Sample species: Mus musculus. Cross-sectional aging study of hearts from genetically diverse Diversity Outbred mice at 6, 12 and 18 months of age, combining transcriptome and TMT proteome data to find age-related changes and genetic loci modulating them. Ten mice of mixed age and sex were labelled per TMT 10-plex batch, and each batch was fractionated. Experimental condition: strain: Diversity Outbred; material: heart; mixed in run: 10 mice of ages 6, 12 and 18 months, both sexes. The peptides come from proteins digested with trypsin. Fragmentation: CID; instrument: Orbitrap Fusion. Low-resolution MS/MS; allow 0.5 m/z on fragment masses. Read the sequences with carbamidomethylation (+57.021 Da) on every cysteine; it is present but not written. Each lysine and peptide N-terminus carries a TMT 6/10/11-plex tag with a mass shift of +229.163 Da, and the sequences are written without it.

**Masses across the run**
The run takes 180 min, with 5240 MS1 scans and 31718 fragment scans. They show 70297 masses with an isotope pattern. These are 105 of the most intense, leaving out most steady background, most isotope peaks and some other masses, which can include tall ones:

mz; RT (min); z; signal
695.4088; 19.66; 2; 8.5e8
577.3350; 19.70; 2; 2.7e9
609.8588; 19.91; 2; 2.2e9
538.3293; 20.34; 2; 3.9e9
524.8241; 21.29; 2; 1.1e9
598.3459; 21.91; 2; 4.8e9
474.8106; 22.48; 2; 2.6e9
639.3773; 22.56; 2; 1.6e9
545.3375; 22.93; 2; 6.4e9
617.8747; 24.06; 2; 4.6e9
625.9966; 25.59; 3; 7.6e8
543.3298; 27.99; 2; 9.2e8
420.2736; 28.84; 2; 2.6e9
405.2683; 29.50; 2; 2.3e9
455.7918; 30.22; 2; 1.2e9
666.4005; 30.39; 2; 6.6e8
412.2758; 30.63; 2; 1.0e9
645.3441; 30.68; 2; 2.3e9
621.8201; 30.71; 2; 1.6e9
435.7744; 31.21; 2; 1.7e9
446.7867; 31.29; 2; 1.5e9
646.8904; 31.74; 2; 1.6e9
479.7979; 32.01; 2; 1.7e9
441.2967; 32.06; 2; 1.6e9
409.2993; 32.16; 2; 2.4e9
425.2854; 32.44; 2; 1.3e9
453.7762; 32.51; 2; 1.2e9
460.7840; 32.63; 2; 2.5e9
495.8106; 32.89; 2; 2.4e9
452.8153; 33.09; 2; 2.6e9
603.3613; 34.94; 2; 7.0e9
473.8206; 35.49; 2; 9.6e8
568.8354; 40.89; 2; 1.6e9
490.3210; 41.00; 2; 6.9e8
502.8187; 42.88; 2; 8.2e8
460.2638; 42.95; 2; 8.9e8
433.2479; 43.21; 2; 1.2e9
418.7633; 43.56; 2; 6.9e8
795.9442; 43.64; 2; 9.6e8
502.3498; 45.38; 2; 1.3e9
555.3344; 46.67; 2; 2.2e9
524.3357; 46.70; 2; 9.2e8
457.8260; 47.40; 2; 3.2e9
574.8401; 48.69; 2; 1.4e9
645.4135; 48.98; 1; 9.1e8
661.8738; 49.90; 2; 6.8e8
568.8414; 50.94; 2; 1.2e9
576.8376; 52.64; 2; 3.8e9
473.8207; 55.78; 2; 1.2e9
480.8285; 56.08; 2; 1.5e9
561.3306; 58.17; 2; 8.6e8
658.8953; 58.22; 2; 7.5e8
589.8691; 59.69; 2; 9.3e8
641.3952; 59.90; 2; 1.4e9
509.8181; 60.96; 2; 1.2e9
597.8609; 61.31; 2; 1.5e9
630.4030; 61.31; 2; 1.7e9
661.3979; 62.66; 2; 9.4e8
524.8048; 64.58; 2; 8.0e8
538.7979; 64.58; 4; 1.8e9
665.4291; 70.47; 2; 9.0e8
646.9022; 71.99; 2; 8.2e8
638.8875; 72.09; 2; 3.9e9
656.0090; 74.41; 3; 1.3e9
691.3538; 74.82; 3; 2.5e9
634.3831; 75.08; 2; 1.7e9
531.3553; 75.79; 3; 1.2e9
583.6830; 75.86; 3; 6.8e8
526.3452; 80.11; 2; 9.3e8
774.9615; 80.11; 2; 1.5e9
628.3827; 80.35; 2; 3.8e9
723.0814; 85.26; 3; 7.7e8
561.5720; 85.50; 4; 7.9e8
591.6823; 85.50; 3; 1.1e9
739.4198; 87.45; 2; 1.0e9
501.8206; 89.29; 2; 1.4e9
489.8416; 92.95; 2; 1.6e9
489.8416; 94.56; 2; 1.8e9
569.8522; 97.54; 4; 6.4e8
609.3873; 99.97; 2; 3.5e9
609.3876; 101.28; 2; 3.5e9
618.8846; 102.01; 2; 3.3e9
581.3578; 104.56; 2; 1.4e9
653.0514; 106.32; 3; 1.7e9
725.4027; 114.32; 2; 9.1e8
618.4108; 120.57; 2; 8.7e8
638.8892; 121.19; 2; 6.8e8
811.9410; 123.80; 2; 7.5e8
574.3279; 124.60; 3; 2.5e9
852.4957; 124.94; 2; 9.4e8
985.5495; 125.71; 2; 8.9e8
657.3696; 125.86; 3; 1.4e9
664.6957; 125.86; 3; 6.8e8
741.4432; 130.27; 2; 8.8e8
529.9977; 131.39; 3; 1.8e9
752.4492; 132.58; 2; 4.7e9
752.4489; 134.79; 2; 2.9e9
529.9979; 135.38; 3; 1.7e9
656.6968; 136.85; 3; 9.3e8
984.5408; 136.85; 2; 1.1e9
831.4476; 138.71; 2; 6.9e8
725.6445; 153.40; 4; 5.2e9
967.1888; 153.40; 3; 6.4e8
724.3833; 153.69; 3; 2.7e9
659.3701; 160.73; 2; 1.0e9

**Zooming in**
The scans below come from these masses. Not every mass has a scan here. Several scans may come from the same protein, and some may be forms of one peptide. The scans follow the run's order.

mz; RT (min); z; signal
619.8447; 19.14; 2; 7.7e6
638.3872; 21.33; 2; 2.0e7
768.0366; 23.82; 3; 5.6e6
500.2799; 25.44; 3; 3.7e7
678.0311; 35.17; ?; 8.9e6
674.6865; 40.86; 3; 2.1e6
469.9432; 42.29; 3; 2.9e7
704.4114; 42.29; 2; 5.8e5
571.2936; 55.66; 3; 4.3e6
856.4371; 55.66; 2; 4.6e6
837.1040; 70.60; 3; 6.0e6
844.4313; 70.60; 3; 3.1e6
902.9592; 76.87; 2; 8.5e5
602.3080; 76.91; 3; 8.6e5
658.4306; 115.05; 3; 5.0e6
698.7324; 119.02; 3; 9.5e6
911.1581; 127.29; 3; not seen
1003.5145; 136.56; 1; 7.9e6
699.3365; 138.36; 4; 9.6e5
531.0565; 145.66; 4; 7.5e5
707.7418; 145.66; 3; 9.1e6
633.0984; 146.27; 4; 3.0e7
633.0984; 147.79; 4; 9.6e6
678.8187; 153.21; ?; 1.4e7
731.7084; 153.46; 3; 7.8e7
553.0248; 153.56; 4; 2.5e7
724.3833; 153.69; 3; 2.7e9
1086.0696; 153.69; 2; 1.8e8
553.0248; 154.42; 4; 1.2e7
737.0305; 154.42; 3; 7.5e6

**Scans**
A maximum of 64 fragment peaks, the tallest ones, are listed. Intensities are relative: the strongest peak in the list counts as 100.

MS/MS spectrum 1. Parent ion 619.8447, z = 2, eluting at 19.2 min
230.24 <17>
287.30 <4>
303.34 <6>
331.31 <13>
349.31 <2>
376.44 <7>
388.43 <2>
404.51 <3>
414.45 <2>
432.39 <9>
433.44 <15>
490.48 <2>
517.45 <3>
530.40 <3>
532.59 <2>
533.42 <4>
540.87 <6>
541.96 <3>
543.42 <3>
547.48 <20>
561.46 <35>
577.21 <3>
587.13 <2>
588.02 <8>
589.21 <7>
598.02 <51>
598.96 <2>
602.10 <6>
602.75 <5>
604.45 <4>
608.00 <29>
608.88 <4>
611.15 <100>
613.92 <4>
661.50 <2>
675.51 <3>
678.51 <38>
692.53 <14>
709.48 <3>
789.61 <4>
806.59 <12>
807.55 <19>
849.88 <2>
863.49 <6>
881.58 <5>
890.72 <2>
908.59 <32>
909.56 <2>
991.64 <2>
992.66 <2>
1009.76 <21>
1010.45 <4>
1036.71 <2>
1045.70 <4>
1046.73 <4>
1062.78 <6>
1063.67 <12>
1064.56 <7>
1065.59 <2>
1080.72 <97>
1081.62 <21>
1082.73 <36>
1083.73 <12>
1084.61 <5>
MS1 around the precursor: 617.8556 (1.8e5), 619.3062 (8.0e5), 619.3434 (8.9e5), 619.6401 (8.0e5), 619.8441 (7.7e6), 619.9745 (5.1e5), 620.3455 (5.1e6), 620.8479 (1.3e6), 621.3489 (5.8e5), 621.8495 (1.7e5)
Fragment annotation: 376.44 = y1, 433.44 = y2, 547.48 = y3, 678.51 = y4, 807.55 = y5, 908.59 = y6, 331.31 = b1, 432.39 = b2, 561.46 = b3, 692.53 = b4, 806.59 = b5, 863.49 = b6, 530.40 = y3-NH3, 661.50 = y4-NH3, 414.45 = b2-H2O, 543.42 = b3-H2O, 303.34 = a1, 533.42 = a3, 611.15 = p-H2O^2+, 909.56 = y6 13C
Best hit: TTEMNGK (secure)
Source protein: NADH dehydrogenase [ubiquinone] 1 alpha subcomplex subunit 12 (Ndufa12, Q7TMF3)

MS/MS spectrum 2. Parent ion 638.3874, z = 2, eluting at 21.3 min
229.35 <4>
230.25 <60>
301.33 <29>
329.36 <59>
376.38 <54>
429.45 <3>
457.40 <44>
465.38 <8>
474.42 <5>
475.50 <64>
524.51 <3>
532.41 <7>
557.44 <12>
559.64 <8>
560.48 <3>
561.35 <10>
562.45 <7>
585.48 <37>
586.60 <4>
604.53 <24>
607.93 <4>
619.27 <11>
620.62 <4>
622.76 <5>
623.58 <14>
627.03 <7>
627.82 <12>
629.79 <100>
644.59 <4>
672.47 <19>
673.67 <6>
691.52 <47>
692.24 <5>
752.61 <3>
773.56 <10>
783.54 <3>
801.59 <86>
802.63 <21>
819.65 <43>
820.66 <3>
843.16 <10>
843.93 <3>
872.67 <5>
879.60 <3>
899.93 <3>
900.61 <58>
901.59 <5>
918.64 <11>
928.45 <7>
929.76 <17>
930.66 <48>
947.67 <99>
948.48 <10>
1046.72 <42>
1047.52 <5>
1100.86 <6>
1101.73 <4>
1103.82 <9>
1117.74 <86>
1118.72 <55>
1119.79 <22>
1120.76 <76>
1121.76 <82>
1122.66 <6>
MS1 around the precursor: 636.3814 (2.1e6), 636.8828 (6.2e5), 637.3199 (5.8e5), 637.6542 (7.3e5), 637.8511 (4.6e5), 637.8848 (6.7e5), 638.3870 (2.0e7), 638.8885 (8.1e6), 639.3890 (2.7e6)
Fragment annotation: 376.38 = y1, 475.50 = y2, 604.53 = y3, 691.52 = y4, 819.65 = y5, 947.67 = y6, 474.42 = y6^2+, 329.36 = b1, 457.40 = b2, 585.48 = b3, 672.47 = b4, 801.59 = b5, 900.61 = b6, 465.38 = y6-H2O^2+, 783.54 = b5-H2O, 301.33 = a1, 429.45 = a2, 557.44 = a3, 644.59 = a4, 773.56 = a5, 872.67 = a6, 629.79 = p-H2O^2+, 586.60 = b3 13C, 802.63 = b5 13C, 820.66 = y5 13C, 901.59 = b6 13C, 948.48 = y6 13C
Best hit: VQQSEVK (secure)
Source protein: Perilipin-2 (Plin2, P43883)

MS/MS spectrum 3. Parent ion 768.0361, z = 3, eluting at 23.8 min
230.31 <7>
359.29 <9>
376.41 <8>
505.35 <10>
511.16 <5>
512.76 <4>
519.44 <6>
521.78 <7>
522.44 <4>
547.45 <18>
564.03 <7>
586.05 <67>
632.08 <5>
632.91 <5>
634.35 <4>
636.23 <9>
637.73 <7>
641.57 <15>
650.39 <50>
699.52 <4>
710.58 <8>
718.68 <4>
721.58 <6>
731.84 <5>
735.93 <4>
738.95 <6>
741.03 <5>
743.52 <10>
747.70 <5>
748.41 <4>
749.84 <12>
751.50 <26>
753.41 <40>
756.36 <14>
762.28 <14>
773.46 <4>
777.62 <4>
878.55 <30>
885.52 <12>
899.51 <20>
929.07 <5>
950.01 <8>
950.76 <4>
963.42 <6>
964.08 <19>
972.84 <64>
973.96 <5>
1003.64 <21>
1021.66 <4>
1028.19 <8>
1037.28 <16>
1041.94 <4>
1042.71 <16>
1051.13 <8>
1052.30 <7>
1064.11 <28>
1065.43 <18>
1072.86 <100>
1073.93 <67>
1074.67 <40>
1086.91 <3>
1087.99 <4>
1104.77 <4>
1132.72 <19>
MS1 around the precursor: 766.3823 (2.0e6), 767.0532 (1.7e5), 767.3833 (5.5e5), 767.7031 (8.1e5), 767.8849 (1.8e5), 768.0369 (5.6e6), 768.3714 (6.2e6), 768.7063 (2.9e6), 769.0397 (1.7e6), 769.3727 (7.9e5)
Fragment annotation: 376.41 = y1, 505.35 = y2, 743.52 = y4, 1042.71 = y7, 586.05 = y9^2+, 650.39 = y10^2+, 878.55 = y14^2+, 929.07 = y15^2+, 972.84 = y16^2+, 359.29 = b1, 547.45 = b3, 773.46 = b5, 1003.64 = b7, 1132.72 = b8, 899.51 = b15^2+, 641.57 = y10-H2O^2+, 519.44 = a3, 762.28 = p-H2O^3+
Best hit: ESTPETEEGAPTTSEEK + a sodium ion in place of a proton (+21.982 Da) (site open) (probable)
Source protein: Small muscular protein (Smpx, Q9DC77)

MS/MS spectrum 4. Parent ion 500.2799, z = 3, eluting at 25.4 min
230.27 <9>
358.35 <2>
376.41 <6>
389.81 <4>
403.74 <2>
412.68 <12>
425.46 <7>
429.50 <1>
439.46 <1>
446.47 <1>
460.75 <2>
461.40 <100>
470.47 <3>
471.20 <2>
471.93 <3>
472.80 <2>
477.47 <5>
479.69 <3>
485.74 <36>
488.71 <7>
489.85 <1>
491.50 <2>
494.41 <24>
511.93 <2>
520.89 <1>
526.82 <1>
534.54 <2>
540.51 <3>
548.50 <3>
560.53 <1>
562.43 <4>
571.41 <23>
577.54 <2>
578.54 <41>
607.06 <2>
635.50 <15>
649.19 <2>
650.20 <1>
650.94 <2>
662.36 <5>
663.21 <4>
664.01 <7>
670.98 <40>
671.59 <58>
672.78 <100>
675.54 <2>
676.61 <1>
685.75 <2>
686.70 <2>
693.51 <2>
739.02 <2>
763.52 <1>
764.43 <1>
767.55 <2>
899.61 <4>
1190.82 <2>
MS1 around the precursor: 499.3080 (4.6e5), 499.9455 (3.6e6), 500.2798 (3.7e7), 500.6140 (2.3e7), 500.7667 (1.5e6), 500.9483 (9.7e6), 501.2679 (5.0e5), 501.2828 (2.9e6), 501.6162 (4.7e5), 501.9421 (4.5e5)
Fragment annotation: 376.41 = y1, 477.47 = y2, 578.54 = y3, 471.93 = y7^2+, 571.41 = y9^2+, 607.06 = y10^2+, 671.59 = b6, 461.40 = b8^2+, 511.93 = b9^2+, 230.27 = y2-H2O^2+, 540.51 = b4-NH3, 494.41 = p-H2O^3+
Best hit: GAAQGGLDTTK plus a sodium ion in place of a proton (+21.982 Da), site not determined (probable)
Source protein: Perilipin-4 (Plin4, O88492)

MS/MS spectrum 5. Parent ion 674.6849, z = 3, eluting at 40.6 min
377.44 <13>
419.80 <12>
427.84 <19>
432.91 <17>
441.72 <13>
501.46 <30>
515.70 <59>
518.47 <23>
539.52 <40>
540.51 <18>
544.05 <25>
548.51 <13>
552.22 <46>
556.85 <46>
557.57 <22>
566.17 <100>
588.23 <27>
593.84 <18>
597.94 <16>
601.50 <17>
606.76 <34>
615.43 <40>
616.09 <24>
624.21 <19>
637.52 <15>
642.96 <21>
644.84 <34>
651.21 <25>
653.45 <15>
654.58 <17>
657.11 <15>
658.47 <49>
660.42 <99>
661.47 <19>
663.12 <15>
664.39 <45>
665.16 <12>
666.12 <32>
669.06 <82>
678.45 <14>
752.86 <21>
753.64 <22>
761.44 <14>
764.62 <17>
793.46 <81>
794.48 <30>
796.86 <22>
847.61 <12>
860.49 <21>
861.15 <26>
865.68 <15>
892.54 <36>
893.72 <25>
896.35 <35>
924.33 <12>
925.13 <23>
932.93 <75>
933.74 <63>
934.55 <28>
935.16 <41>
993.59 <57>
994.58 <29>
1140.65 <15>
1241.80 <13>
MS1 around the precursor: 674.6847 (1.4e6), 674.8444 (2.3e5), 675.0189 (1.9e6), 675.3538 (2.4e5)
Fragment annotation: 518.47 = y5, 678.45 = y6, 793.46 = y7, 892.54 = y8, 993.59 = y9, 1140.65 = y10, 1241.80 = y11, 653.45 = b4, 515.70 = b7^2+, 566.17 = b8^2+, 615.43 = b9^2+, 796.86 = b12^2+, 860.49 = b13^2+, 896.35 = b14^2+, 501.46 = y5-NH3, 764.62 = b5-NH3, 865.68 = b6-NH3, 669.06 = p-H2O^3+, 794.48 = y7 13C, 893.72 = y8 13C, 994.58 = y9 13C
Best hit: ARVPQTFTVDCSQAGR (secure)
Source protein: Filamin-C (Flnc, Q8VHX6)

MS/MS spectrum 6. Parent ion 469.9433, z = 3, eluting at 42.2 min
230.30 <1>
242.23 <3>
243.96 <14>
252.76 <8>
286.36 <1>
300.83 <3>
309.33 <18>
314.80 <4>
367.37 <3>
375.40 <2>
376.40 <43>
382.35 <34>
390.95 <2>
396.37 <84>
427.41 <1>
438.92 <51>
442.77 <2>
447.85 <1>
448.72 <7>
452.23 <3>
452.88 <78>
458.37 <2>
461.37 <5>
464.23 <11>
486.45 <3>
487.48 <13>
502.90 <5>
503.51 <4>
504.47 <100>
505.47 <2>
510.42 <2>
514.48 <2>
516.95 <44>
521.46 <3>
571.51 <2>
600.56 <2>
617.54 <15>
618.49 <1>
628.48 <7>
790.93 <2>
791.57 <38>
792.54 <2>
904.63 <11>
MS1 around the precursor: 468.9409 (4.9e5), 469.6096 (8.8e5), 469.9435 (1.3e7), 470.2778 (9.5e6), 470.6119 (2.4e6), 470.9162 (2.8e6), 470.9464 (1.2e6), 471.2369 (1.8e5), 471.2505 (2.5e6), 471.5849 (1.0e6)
Fragment annotation: 376.40 = y1, 504.47 = y2, 252.76 = y2^2+, 617.54 = y3, 309.33 = y3^2+, 521.46 = y7^2+, 367.37 = b1, 571.51 = b3, 628.48 = b4, 314.80 = b4^2+, 791.57 = b5, 396.37 = b5^2+, 904.63 = b6, 452.88 = b6^2+, 516.95 = b7^2+, 487.48 = y2-NH3, 243.96 = y2-H2O^2+, 464.23 = p-H2O^3+, 505.47 = y2 13C, 618.49 = y3 13C, 792.54 = b5 13C
Best hit: HFGGYIQK (secure)
Source protein: Troponin T, cardiac muscle (Tnnt2, P50752)

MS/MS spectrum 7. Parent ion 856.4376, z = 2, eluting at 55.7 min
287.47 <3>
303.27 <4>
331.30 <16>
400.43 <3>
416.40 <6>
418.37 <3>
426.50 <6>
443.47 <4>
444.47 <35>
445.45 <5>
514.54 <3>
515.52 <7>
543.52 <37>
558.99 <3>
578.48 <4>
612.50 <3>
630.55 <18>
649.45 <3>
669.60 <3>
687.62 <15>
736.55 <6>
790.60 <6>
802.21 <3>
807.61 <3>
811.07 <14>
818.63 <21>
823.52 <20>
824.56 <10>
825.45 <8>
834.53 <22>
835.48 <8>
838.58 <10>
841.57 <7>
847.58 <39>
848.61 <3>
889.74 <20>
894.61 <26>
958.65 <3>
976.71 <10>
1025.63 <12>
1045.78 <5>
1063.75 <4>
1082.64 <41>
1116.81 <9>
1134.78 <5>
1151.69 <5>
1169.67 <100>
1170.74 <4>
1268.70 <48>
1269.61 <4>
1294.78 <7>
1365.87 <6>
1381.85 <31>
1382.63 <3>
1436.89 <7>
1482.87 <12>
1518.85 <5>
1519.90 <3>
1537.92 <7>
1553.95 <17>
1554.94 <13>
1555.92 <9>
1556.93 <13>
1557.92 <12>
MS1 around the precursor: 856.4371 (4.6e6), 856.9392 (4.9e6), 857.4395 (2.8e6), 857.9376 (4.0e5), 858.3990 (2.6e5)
Fragment annotation: 418.37 = y4, 578.48 = y5, 649.45 = y6, 736.55 = y7, 823.52 = y8, 894.61 = y9, 1025.63 = y10, 1082.64 = y11, 1169.67 = y12, 1268.70 = y13, 1381.85 = y14, 331.30 = b1, 444.47 = b2, 543.52 = b3, 630.55 = b4, 687.62 = b5, 818.63 = b6, 889.74 = b7, 976.71 = b8, 1063.75 = b9, 1134.78 = b10, 1294.78 = b11, 1365.87 = b12, 1436.89 = b13, 1537.92 = b14, 400.43 = y4-H2O, 1151.69 = y12-H2O, 426.50 = b2-H2O, 612.50 = b4-H2O, 669.60 = b5-H2O, 958.65 = b8-H2O, 1045.78 = b9-H2O, 1116.81 = b10-H2O, 303.27 = a1, 416.40 = a2, 515.52 = a3, 790.60 = a6, 847.58 = p-H2O^2+, 445.45 = b2 13C, 824.56 = y8 13C, 1170.74 = y12 13C, 1269.61 = y13 13C
Best hit: TLVSGMASSACAATR (secure)
Source protein: Perilipin-4 (Plin4, O88492)

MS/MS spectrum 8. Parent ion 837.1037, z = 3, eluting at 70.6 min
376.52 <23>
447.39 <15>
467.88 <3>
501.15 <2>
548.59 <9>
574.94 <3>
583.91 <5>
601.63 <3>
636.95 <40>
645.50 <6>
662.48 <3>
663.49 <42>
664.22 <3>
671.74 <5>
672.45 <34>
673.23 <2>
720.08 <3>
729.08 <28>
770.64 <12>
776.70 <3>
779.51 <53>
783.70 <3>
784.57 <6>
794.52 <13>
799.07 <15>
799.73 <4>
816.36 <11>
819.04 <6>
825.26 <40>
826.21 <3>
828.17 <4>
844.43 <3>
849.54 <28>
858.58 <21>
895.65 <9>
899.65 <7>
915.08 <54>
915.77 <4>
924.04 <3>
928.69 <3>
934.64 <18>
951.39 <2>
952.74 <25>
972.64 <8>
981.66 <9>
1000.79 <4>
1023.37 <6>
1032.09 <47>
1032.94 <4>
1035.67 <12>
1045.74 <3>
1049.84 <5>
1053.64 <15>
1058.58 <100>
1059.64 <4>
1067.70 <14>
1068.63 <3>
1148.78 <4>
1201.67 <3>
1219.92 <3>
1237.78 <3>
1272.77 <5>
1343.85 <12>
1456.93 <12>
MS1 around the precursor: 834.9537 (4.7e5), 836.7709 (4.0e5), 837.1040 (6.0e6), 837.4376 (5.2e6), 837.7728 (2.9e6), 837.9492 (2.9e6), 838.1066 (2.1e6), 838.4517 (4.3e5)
Fragment annotation: 376.52 = y1, 447.39 = y2, 548.59 = y3, 663.49 = y4, 794.52 = y5, 895.65 = y6, 952.74 = y7, 1053.64 = y8, 1237.78 = y10, 784.57 = b7, 899.65 = b8, 1000.79 = b9, 1201.67 = b11, 601.63 = b11^2+, 1272.77 = b12, 636.95 = b12^2+, 1343.85 = b13, 672.45 = b13^2+, 1456.93 = b14, 729.08 = b14^2+, 779.51 = b15^2+, 858.58 = b17^2+, 924.04 = b18^2+, 981.66 = b19^2+, 1032.09 = b20^2+, 645.50 = y4-H2O, 776.70 = y5-H2O, 934.64 = y7-H2O, 1035.67 = y8-H2O, 1148.78 = y9-H2O, 1219.92 = y10-H2O, 720.08 = b14-H2O^2+, 770.64 = b15-H2O^2+, 799.07 = b16-H2O^2+, 849.54 = b17-H2O^2+, 915.08 = b18-H2O^2+, 1058.58 = b21-H2O^2+, 1067.70 = b21^2+ or y20-H2O^2+
Best hit: GAAQGGLDTSNAALTGTMDTAK (secure)
Source protein: Perilipin-4 (Plin4, O88492)

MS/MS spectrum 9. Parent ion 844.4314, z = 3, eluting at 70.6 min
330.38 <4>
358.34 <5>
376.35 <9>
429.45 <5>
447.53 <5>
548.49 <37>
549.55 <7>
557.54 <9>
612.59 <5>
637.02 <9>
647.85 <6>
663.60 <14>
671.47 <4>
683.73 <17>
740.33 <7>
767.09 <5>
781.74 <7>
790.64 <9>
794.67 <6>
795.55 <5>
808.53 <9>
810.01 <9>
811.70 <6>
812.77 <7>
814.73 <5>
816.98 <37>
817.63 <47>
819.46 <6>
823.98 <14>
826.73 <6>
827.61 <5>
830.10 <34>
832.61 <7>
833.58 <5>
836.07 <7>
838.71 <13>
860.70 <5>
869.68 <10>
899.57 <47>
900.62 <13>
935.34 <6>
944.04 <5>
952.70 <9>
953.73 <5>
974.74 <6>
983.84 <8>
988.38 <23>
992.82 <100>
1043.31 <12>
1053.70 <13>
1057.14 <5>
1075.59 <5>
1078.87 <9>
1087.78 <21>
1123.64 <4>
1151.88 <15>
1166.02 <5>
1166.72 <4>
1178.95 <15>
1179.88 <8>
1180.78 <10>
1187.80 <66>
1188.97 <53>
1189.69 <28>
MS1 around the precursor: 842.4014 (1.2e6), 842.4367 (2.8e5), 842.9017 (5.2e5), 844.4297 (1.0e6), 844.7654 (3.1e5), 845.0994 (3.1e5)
Fragment annotation: none made
Best hit: none found

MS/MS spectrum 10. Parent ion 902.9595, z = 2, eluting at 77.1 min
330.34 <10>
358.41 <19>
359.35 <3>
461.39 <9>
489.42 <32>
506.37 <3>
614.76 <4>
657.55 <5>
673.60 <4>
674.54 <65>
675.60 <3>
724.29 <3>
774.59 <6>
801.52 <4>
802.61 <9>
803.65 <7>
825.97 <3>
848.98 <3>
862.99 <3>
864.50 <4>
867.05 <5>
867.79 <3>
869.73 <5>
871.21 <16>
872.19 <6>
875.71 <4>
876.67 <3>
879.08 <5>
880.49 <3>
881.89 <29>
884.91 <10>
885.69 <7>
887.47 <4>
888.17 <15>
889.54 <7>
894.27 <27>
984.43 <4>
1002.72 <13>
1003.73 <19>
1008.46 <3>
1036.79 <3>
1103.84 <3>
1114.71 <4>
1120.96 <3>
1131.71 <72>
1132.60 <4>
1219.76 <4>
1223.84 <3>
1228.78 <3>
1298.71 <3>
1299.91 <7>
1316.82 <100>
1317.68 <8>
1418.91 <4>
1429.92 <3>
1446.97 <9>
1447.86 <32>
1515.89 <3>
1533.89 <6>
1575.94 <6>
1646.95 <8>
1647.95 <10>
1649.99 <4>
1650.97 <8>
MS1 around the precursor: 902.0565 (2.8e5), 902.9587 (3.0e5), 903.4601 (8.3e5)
Fragment annotation: 359.35 = y3, 506.37 = y4, 674.54 = y6, 1003.73 = y9, 1219.76 = y11, 1316.82 = y12, 1447.86 = y13, 358.41 = b1, 489.42 = b2, 673.60 = b4, 802.61 = b5, 889.54 = b6, 1002.72 = b7, 1131.71 = b8, 1228.78 = b9, 1299.91 = b10, 1446.97 = b11, 1533.89 = b12, 657.55 = y6-NH3, 1298.71 = y12-H2O, 1515.89 = b12-H2O, 330.34 = a1, 461.39 = a2, 774.59 = a5, 1418.91 = a11, 894.27 = p-H2O^2+, 675.60 = y6 13C, 1132.60 = b8 13C, 1317.68 = y12 13C
Best hit: QMPSESLEPAFSPR (secure)
Source protein: BRISC complex subunit Abraxas 2 (Abraxas2, Q3TCJ1)

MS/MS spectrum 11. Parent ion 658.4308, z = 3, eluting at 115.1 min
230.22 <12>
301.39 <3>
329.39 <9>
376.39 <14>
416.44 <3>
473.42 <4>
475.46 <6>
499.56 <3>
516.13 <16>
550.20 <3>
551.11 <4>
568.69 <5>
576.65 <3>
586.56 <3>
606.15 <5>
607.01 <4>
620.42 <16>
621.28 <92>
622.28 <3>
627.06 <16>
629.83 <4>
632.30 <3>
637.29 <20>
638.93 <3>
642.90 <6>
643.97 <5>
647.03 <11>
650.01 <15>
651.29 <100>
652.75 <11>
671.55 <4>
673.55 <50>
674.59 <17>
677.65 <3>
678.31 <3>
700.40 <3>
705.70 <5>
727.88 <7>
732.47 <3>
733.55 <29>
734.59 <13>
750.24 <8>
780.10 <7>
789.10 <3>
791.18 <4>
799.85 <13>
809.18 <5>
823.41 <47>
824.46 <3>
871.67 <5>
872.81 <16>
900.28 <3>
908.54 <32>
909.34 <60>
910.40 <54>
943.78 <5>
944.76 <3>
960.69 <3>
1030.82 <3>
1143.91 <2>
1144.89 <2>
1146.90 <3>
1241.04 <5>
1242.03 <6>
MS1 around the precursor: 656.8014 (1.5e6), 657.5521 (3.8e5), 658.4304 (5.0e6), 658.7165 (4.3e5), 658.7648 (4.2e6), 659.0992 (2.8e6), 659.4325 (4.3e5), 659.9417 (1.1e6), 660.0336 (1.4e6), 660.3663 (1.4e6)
Fragment annotation: 376.39 = y1, 475.46 = y2, 673.55 = y4, 1030.82 = y5, 516.13 = y5^2+, 1143.91 = y6, 1241.04 = y7, 621.28 = y7^2+, 677.65 = y8^2+, 823.41 = y11^2+, 329.39 = b1, 416.44 = b2, 473.42 = b3, 620.42 = b4, 733.55 = b5, 943.78 = b7, 651.29 = b8^2+, 750.24 = b10^2+, 799.85 = b11^2+, 301.39 = a1, 652.75 = p-H2O^3+, 674.59 = y4 13C, 734.59 = b5 13C, 944.76 = b7 13C
Best hit: VSGFIPLKPTVK (secure)
Source protein: Alpha-2-macroglobulin (A2M, Q7SIH1, Bos taurus), a common contaminant

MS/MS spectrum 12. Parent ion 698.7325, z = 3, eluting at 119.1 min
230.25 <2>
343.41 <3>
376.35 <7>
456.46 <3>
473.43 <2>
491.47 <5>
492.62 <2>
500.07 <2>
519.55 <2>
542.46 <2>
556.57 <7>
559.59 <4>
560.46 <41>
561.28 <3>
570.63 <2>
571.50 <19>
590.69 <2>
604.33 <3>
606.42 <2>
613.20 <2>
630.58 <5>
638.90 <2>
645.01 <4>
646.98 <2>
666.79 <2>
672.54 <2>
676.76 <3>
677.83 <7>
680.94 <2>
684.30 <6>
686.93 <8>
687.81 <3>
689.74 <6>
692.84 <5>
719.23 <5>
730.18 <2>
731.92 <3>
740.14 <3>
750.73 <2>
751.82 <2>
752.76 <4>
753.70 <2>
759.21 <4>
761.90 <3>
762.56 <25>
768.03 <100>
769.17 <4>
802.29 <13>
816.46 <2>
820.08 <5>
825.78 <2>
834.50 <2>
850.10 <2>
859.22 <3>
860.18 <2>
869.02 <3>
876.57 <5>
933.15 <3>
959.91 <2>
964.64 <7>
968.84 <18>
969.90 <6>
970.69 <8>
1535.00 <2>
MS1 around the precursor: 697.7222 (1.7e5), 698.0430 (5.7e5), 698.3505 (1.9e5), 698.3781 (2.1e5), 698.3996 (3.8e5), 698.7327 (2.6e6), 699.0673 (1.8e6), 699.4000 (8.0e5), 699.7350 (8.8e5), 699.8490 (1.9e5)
Fragment annotation: 376.35 = y1, 560.46 = y3, 606.42 = y10^2+, 762.56 = y13^2+, 820.08 = y14^2+, 876.57 = y15^2+, 343.41 = b1, 456.46 = b2, 571.50 = b3, 970.69 = b7, 1535.00 = b13, 768.03 = b13^2+, 561.28 = y3 13C
Best hit: LLDAQLSTGGIVDPSK and a sodium ion in place of a proton (+21.982 Da), position not fixed by the fragments (uncertain)
Source protein: Plectin (Plec, Q9QXS1), if the peptide is right

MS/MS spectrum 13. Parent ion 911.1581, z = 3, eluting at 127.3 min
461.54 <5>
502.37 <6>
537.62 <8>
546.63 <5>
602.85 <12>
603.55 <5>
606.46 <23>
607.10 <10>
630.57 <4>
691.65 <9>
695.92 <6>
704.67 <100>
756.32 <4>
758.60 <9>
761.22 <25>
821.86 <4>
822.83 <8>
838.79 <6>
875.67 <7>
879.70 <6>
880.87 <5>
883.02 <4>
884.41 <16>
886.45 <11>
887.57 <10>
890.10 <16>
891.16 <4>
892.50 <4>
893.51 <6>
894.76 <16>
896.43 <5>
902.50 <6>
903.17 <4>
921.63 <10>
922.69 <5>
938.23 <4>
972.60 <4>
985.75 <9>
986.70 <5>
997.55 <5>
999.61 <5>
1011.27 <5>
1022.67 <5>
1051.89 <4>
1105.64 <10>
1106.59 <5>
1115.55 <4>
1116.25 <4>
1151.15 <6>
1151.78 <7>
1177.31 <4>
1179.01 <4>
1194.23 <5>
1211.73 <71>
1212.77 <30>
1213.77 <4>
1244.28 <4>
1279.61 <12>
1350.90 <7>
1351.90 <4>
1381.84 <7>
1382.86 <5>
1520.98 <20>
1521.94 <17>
Fragment annotation: 502.37 = y5, 630.57 = y6, 758.60 = y7, 886.45 = y8, 985.75 = y9, 1211.73 = y11, 606.46 = y11^2+, 1381.84 = y13, 691.65 = y13^2+, 921.63 = b7, 1022.67 = b8, 1350.90 = b11, 704.67 = b12^2+, 1520.98 = b13, 761.22 = b13^2+, 1279.61 = b23^2+, 922.69 = b7 13C, 986.70 = y9 13C, 1212.77 = y11 13C, 1351.90 = b11 13C, 1382.86 = y13 13C, 1521.94 = b13 13C
Best hit: AAYSSLVTSLQGLPEVQQQAGQAR (probable)
Source protein: Perilipin-4 (Plin4, O88492)

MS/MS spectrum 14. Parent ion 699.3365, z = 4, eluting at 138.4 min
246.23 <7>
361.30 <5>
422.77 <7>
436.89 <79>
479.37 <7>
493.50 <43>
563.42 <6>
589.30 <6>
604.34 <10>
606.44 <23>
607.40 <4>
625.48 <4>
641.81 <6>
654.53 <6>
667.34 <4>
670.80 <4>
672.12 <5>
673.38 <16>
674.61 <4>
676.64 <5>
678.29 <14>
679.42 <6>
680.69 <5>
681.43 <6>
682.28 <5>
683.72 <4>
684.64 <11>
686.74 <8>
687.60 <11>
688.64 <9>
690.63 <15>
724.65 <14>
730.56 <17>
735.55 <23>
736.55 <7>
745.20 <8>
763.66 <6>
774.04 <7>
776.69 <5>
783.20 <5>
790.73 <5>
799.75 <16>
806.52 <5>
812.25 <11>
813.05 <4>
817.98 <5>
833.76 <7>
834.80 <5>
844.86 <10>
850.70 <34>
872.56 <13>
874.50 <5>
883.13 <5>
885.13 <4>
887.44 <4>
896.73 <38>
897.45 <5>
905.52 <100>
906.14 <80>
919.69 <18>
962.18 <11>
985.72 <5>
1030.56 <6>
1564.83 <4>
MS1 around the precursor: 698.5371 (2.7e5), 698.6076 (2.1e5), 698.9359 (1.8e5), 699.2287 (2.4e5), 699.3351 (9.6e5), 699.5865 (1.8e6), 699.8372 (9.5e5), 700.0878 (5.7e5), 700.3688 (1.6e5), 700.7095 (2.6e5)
Fragment annotation: 246.23 = y2, 361.30 = y3, 563.42 = y5, 676.64 = y6, 763.66 = y7, 905.52 = y17^2+, 962.18 = y18^2+, 687.60 = y19^3+, 730.56 = y20^3+, 606.44 = b3, 735.55 = b4, 872.56 = b5, 436.89 = b5^2+, 985.72 = b6, 493.50 = b6^2+, 833.76 = b12^2+, 883.13 = b13^2+, 896.73 = y17-H2O^2+, 724.65 = y20-H2O^3+, 589.30 = b3-NH3, 607.40 = b3 13C, 736.55 = b4 13C
Best hit: FNDEHIPDSPFVVPVASLSDDAR, carrying a calcium ion in place of two protons (+37.947 Da) at an undetermined site (probable)
Source protein: Filamin-C (Flnc, Q8VHX6)

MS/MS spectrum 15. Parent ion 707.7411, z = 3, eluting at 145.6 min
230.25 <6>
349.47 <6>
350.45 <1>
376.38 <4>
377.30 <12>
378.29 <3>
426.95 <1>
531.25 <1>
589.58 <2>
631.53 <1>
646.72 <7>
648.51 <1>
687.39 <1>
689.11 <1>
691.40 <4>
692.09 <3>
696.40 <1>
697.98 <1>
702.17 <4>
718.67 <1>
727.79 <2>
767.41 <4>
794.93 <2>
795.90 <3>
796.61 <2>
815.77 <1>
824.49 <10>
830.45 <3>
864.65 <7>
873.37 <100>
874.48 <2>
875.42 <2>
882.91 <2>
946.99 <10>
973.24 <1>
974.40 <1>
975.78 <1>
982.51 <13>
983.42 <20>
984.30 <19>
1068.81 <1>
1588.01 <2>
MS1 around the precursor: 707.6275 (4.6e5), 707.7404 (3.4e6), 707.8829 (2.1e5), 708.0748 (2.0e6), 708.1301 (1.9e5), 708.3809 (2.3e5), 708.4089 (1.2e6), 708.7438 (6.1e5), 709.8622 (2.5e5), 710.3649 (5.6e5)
Fragment annotation: 376.38 = y1, 589.58 = y3, 830.45 = y5, 795.90 = y12^2+, 377.30 = b1, 646.72 = b10^2+, 767.41 = b12^2+, 349.47 = a1, 873.37 = y14^2+ or b14^2+, 702.17 = p-H2O^3+, 378.29 = b1 13C
Best hit: FPGPVVNLSEIQNVK with a sodium ion in place of a proton (+21.982 Da) (unlocalised) (probable)
Source protein: Small muscular protein (Smpx, Q9DC77)

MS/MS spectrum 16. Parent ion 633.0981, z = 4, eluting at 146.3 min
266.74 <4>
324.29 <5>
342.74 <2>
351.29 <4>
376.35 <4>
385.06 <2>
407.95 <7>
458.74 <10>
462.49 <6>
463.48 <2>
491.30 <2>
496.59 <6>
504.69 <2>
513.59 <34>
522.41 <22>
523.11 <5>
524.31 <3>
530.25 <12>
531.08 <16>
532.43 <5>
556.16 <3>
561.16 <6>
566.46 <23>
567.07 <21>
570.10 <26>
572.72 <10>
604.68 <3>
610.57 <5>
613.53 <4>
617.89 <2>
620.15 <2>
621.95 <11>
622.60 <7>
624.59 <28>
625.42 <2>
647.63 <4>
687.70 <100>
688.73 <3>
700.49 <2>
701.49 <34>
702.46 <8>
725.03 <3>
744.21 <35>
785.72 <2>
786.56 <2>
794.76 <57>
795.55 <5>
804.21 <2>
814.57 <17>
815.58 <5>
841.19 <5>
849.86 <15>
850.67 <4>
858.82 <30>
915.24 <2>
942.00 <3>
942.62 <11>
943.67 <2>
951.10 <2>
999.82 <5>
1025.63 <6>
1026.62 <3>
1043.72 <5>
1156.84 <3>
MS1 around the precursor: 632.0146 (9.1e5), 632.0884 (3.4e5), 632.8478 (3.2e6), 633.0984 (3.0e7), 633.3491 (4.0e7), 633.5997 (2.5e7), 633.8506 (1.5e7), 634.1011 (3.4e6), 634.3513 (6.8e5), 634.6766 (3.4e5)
Fragment annotation: 376.35 = y1, 532.43 = y2, 324.29 = y3^2+, 462.49 = y5^2+, 531.08 = y6^2+, 566.46 = y7^2+, 687.70 = y9^2+, 458.74 = y9^3+, 744.21 = y10^2+, 794.76 = y11^2+, 530.25 = y11^3+, 858.82 = y12^2+, 572.72 = y12^3+, 701.49 = b4, 814.57 = b5, 942.62 = b6, 1156.84 = b8, 804.21 = b12^2+, 942.00 = b14^2+, 999.82 = b15^2+, 621.95 = y8-H2O^2+, 1025.63 = b7-H2O, 570.10 = b8-H2O^2+, 702.46 = b4 13C, 815.58 = b5 13C, 943.67 = b6 13C
Best hit: DLNELQTLIEAHFEN[+0.9840]RK (secure)
Source protein: Troponin T, cardiac muscle (Tnnt2, P50752)

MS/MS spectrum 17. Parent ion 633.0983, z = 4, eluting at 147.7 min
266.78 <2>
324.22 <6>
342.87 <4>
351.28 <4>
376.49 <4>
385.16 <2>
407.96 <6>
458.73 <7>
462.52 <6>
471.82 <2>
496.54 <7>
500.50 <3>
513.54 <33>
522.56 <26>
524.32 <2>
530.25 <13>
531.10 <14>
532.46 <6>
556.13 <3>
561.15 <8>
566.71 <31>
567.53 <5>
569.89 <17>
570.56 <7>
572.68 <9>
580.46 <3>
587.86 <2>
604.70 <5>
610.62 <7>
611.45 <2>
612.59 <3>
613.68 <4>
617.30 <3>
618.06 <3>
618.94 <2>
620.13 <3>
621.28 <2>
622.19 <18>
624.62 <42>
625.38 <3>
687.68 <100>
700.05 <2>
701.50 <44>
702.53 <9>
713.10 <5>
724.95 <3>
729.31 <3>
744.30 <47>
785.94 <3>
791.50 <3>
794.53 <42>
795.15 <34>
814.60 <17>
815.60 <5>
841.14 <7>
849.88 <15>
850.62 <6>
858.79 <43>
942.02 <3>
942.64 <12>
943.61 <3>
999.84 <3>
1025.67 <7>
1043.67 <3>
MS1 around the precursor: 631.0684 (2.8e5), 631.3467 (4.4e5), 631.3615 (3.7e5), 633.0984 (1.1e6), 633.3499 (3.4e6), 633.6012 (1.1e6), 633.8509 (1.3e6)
The same precursor as scan 16. Shared peaks include scan 16's y2, y6^2+, y7^2+, y9^2+, y10^2+, y11^2+, y11^3+ and y12^2+.
Fragment annotation: 376.49 = y1, 532.46 = y2, 531.10 = y6^2+, 566.71 = y7^2+, 687.68 = y9^2+, 744.30 = y10^2+, 794.53 = y11^2+, 530.25 = y11^3+, 858.79 = y12^2+, 701.50 = b4, 814.60 = b5, 942.64 = b6, 522.56 = b7^2+, 700.05 = b10^2+, 622.19 = y8-H2O^2+, 849.88 = y12-H2O^2+, 1025.67 = b7-H2O, 569.89 = b8-H2O^2+, 572.68 = y12^3+ or b3, 702.53 = b4 13C, 815.60 = b5 13C, 943.61 = b6 13C
Best hit: DLNELQTLIEAHFEN[+0.9840]RK (secure)
Source protein: Troponin T, cardiac muscle (Tnnt2, P50752)

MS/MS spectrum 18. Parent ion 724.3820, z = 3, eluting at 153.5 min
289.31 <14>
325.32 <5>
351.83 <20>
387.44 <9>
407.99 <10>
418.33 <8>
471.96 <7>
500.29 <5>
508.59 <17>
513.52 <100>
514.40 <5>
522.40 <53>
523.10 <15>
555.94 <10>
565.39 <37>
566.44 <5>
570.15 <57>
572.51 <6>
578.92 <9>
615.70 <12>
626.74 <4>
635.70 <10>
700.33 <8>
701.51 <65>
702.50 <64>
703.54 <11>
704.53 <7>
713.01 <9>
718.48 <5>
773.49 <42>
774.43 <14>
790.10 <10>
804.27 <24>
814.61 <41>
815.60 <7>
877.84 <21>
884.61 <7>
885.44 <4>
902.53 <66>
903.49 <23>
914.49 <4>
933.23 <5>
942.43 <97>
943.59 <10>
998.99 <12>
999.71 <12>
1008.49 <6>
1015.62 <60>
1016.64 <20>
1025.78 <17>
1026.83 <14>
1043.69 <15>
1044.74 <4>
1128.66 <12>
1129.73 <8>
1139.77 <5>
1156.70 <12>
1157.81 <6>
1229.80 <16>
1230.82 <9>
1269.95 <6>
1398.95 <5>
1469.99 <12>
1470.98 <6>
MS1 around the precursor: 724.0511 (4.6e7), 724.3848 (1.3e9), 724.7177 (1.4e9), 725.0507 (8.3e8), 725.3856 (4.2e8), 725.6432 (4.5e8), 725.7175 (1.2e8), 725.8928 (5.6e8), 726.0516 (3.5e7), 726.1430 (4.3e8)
Compared with scan 16, this peptide measures about 358.24 Da lighter. Shared peaks include that scan's b4, b5, b8, b12^2+ and b14^2+. Moved by the same mass, divided by the ion's charge: that scan's y7^2+ to 387.44 (y6^2+ here), y9^2+ to 508.59 (y8^2+ here), y11^2+ to 615.70 (y10^2+ here).
Fragment annotation: 289.31 = y2, 418.33 = y3, 565.39 = y4, 702.50 = y5, 773.49 = y6, 387.44 = y6^2+, 902.53 = y7, 1015.62 = y8, 508.59 = y8^2+, 1128.66 = y9, 1229.80 = y10, 615.70 = y10^2+, 572.51 = b3, 701.51 = b4, 814.61 = b5, 407.99 = b5^2+, 471.96 = b6^2+, 1043.69 = b7, 522.40 = b7^2+, 1156.70 = b8, 578.92 = b8^2+, 1269.95 = b9, 635.70 = b9^2+, 1398.95 = b10, 1469.99 = b11, 804.27 = b12^2+, 877.84 = b13^2+, 942.43 = b14^2+, 998.99 = b15^2+, 884.61 = y7-H2O, 555.94 = y9-H2O^2+, 1139.77 = b8-NH3, 570.15 = b8-H2O^2+, 933.23 = b14-H2O^2+, 718.48 = p-H2O^3+, 566.44 = y4 13C, 703.54 = y5 13C, 774.43 = y6 13C, 815.60 = b5 13C, 885.44 = y7-H2O 13C, 903.49 = y7 13C, 1016.64 = y8 13C, 1044.74 = b7 13C, 1129.73 = y9 13C, 1157.81 = b8 13C, 1230.82 = y10 13C
Best hit: DLNELQTLIEAHFENR (secure)
Source protein: Troponin T, cardiac muscle (Tnnt2, P50752)

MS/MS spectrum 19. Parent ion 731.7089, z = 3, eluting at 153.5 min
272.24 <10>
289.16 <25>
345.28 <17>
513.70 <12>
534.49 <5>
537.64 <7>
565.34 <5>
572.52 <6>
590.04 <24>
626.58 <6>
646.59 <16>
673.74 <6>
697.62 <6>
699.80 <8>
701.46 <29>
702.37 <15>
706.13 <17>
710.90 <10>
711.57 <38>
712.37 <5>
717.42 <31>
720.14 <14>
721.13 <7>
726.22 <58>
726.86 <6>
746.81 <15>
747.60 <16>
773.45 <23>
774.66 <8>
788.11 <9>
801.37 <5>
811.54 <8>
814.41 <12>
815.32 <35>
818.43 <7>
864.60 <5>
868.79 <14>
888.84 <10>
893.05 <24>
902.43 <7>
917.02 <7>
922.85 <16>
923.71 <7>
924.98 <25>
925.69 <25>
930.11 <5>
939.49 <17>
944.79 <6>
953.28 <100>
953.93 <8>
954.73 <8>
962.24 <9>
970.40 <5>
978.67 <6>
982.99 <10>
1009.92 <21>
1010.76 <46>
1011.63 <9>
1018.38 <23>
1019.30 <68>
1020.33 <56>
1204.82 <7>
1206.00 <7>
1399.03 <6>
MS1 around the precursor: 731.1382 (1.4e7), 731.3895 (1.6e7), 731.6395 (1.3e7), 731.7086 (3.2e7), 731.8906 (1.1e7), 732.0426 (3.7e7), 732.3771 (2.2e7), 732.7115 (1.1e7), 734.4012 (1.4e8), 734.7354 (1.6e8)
Fragment annotation: none made
Best hit: unassigned

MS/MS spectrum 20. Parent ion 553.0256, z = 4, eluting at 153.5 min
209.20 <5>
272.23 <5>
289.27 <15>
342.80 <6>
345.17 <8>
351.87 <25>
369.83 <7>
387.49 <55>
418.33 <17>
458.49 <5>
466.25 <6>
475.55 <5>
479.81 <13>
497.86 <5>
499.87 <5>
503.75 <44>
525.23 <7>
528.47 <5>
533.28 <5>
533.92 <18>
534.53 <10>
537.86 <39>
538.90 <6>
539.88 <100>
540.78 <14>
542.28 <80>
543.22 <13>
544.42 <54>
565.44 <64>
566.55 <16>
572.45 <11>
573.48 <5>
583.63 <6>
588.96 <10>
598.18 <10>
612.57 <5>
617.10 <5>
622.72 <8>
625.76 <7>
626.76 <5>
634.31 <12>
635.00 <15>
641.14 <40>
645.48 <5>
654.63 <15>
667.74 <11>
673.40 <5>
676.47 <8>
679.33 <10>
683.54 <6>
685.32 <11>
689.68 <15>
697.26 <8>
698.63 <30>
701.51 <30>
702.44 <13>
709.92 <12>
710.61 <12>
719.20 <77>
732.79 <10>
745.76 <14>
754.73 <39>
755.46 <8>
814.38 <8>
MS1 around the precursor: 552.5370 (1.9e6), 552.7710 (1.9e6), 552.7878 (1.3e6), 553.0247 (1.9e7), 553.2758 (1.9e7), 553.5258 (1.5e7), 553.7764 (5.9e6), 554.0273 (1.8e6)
Compared with scan 18, the neutral mass is about 37.95 Da heavier. The peaks in common include that scan's b3, b4, y2, y3, y4, y5 and y6^2+. Moved by the same mass, divided by the ion's charge: scan 18's y10^2+ to 634.31.
Fragment annotation: 289.27 = y2, 418.33 = y3, 565.44 = y4, 702.44 = y5, 387.49 = y6^2+, 634.31 = y10^2+, 698.63 = y11^2+, 503.75 = y12^3+, 345.17 = b1, 458.49 = b2, 572.45 = b3, 701.51 = b4, 719.20 = b10^2+, 754.73 = b11^2+, 272.23 = y2-NH3, 683.54 = b4-H2O, 709.92 = b10-H2O^2+, 544.42 = a3, 566.55 = y4 13C, 573.48 = b3 13C
Best hit: DLNELQTLIEAHFENR with a calcium ion in place of two protons (+37.947 Da); the site is not settled (probable)
Source protein: Troponin T, cardiac muscle (Tnnt2, P50752)

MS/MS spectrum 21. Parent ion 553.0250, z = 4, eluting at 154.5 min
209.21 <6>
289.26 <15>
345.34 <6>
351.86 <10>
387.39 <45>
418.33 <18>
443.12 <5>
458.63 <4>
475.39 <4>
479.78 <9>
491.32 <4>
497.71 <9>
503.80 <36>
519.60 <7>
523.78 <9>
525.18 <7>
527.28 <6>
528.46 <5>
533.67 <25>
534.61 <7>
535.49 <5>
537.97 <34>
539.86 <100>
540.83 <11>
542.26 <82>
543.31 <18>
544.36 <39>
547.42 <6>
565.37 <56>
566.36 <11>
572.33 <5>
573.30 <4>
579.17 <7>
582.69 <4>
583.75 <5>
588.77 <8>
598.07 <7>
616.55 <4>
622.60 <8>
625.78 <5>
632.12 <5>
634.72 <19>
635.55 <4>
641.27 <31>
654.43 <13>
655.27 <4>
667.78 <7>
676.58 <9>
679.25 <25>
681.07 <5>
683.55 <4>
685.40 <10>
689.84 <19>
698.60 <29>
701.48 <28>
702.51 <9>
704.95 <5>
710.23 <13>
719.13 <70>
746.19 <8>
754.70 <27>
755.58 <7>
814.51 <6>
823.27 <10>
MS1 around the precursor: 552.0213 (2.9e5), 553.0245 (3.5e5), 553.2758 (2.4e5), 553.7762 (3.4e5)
Same precursor as scan 20. The peaks in common include that scan's b11^2+, y2, y3, y4, y6^2+, y10^2+, y11^2+ and y12^3+.
Fragment annotation: 289.26 = y2, 418.33 = y3, 565.37 = y4, 387.39 = y6^2+, 527.28 = y8^2+, 634.72 = y10^2+, 698.60 = y11^2+, 503.80 = y12^3+, 345.34 = b1, 572.33 = b3, 701.48 = b4, 814.51 = b5, 719.13 = b10^2+, 754.70 = b11^2+, 823.27 = b12^2+, 685.40 = y5-NH3, 710.23 = b10-H2O^2+, 544.36 = a3, 566.36 = y4 13C
Best hit: DLNELQTLIEAHFENR with a calcium ion in place of two protons (+37.947 Da); the site is not settled (probable)
Source protein: Troponin T, cardiac muscle (Tnnt2, P50752)

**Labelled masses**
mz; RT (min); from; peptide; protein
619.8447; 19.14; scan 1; TTEMNGK; Ndufa12
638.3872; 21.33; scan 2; VQQSEVK; Plin2
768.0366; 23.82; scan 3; ESTPETEEGAPTTSEEK, carrying a sodium ion in place of a proton (+21.982 Da) at an undetermined site; Smpx
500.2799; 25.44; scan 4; GAAQGGLDTTK and a sodium ion in place of a proton (+21.982 Da), position not fixed by the fragments; Plin4
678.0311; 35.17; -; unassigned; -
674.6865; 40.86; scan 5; ARVPQTFTVDCSQAGR; Flnc
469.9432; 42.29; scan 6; HFGGYIQK; Tnnt2
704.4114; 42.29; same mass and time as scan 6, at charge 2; HFGGYIQK; Tnnt2
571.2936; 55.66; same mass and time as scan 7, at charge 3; TLVSGMASSACAATR; Plin4
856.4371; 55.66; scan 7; TLVSGMASSACAATR; Plin4
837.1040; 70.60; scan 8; GAAQGGLDTSNAALTGTMDTAK; Plin4
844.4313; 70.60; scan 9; unassigned; -
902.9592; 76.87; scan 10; QMPSESLEPAFSPR; Abraxas2
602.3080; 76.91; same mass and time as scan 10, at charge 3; QMPSESLEPAFSPR; Abraxas2
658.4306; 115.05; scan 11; VSGFIPLKPTVK; A2M of Bos taurus, a contaminant
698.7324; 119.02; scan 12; LLDAQLSTGGIVDPSK with a sodium ion in place of a proton (+21.982 Da) (unlocalised) (only a guess); Plec, if the peptide is right
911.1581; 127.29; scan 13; AAYSSLVTSLQGLPEVQQQAGQAR; Plin4
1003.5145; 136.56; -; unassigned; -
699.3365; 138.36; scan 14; FNDEHIPDSPFVVPVASLSDDAR plus a calcium ion in place of two protons (+37.947 Da), site not determined; Flnc
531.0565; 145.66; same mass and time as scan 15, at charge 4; FPGPVVNLSEIQNVK, carrying a sodium ion in place of a proton (+21.982 Da) at an undetermined site; Smpx
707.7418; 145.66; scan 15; FPGPVVNLSEIQNVK + a sodium ion in place of a proton (+21.982 Da) (site open); Smpx
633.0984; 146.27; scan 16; DLNELQTLIEAHFEN[+0.9840]RK; Tnnt2
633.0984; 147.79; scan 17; DLNELQTLIEAHFEN[+0.9840]RK; Tnnt2
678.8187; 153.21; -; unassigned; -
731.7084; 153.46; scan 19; unassigned; -
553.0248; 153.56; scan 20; DLNELQTLIEAHFENR, carrying a calcium ion in place of two protons (+37.947 Da) at an undetermined site; Tnnt2
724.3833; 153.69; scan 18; DLNELQTLIEAHFENR; Tnnt2
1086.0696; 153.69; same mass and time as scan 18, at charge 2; DLNELQTLIEAHFENR; Tnnt2
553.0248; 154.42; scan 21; DLNELQTLIEAHFENR plus a calcium ion in place of two protons (+37.947 Da), site not determined; Tnnt2
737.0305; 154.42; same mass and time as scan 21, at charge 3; DLNELQTLIEAHFENR + a calcium ion in place of two protons (+37.947 Da) (site open); Tnnt2

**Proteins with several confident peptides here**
- Scans 3 and 15: 2 peptides of Small muscular protein (Smpx, Q9DC77). These scans cover residues 35-51 and 60-74 of its 85 residues.
- Scans 4, 7, 8 and 13: 4 peptides of Perilipin-4 (Plin4, O88492). These scans cover residues 312-322, 1005-1026, 1155-1169 and 1315-1338 of its 1403 residues.
- Scans 5 and 14: 2 peptides of Filamin-C (Flnc, Q8VHX6). These scans cover residues 1460-1475 and 2388-2410 of its 2726 residues.
- Scans 6, 16, 17, 18, 20 and 21: 3 peptides of Troponin T, cardiac muscle (Tnnt2, P50752). These scans cover residues 111-127 and 196-203 of its 301 residues.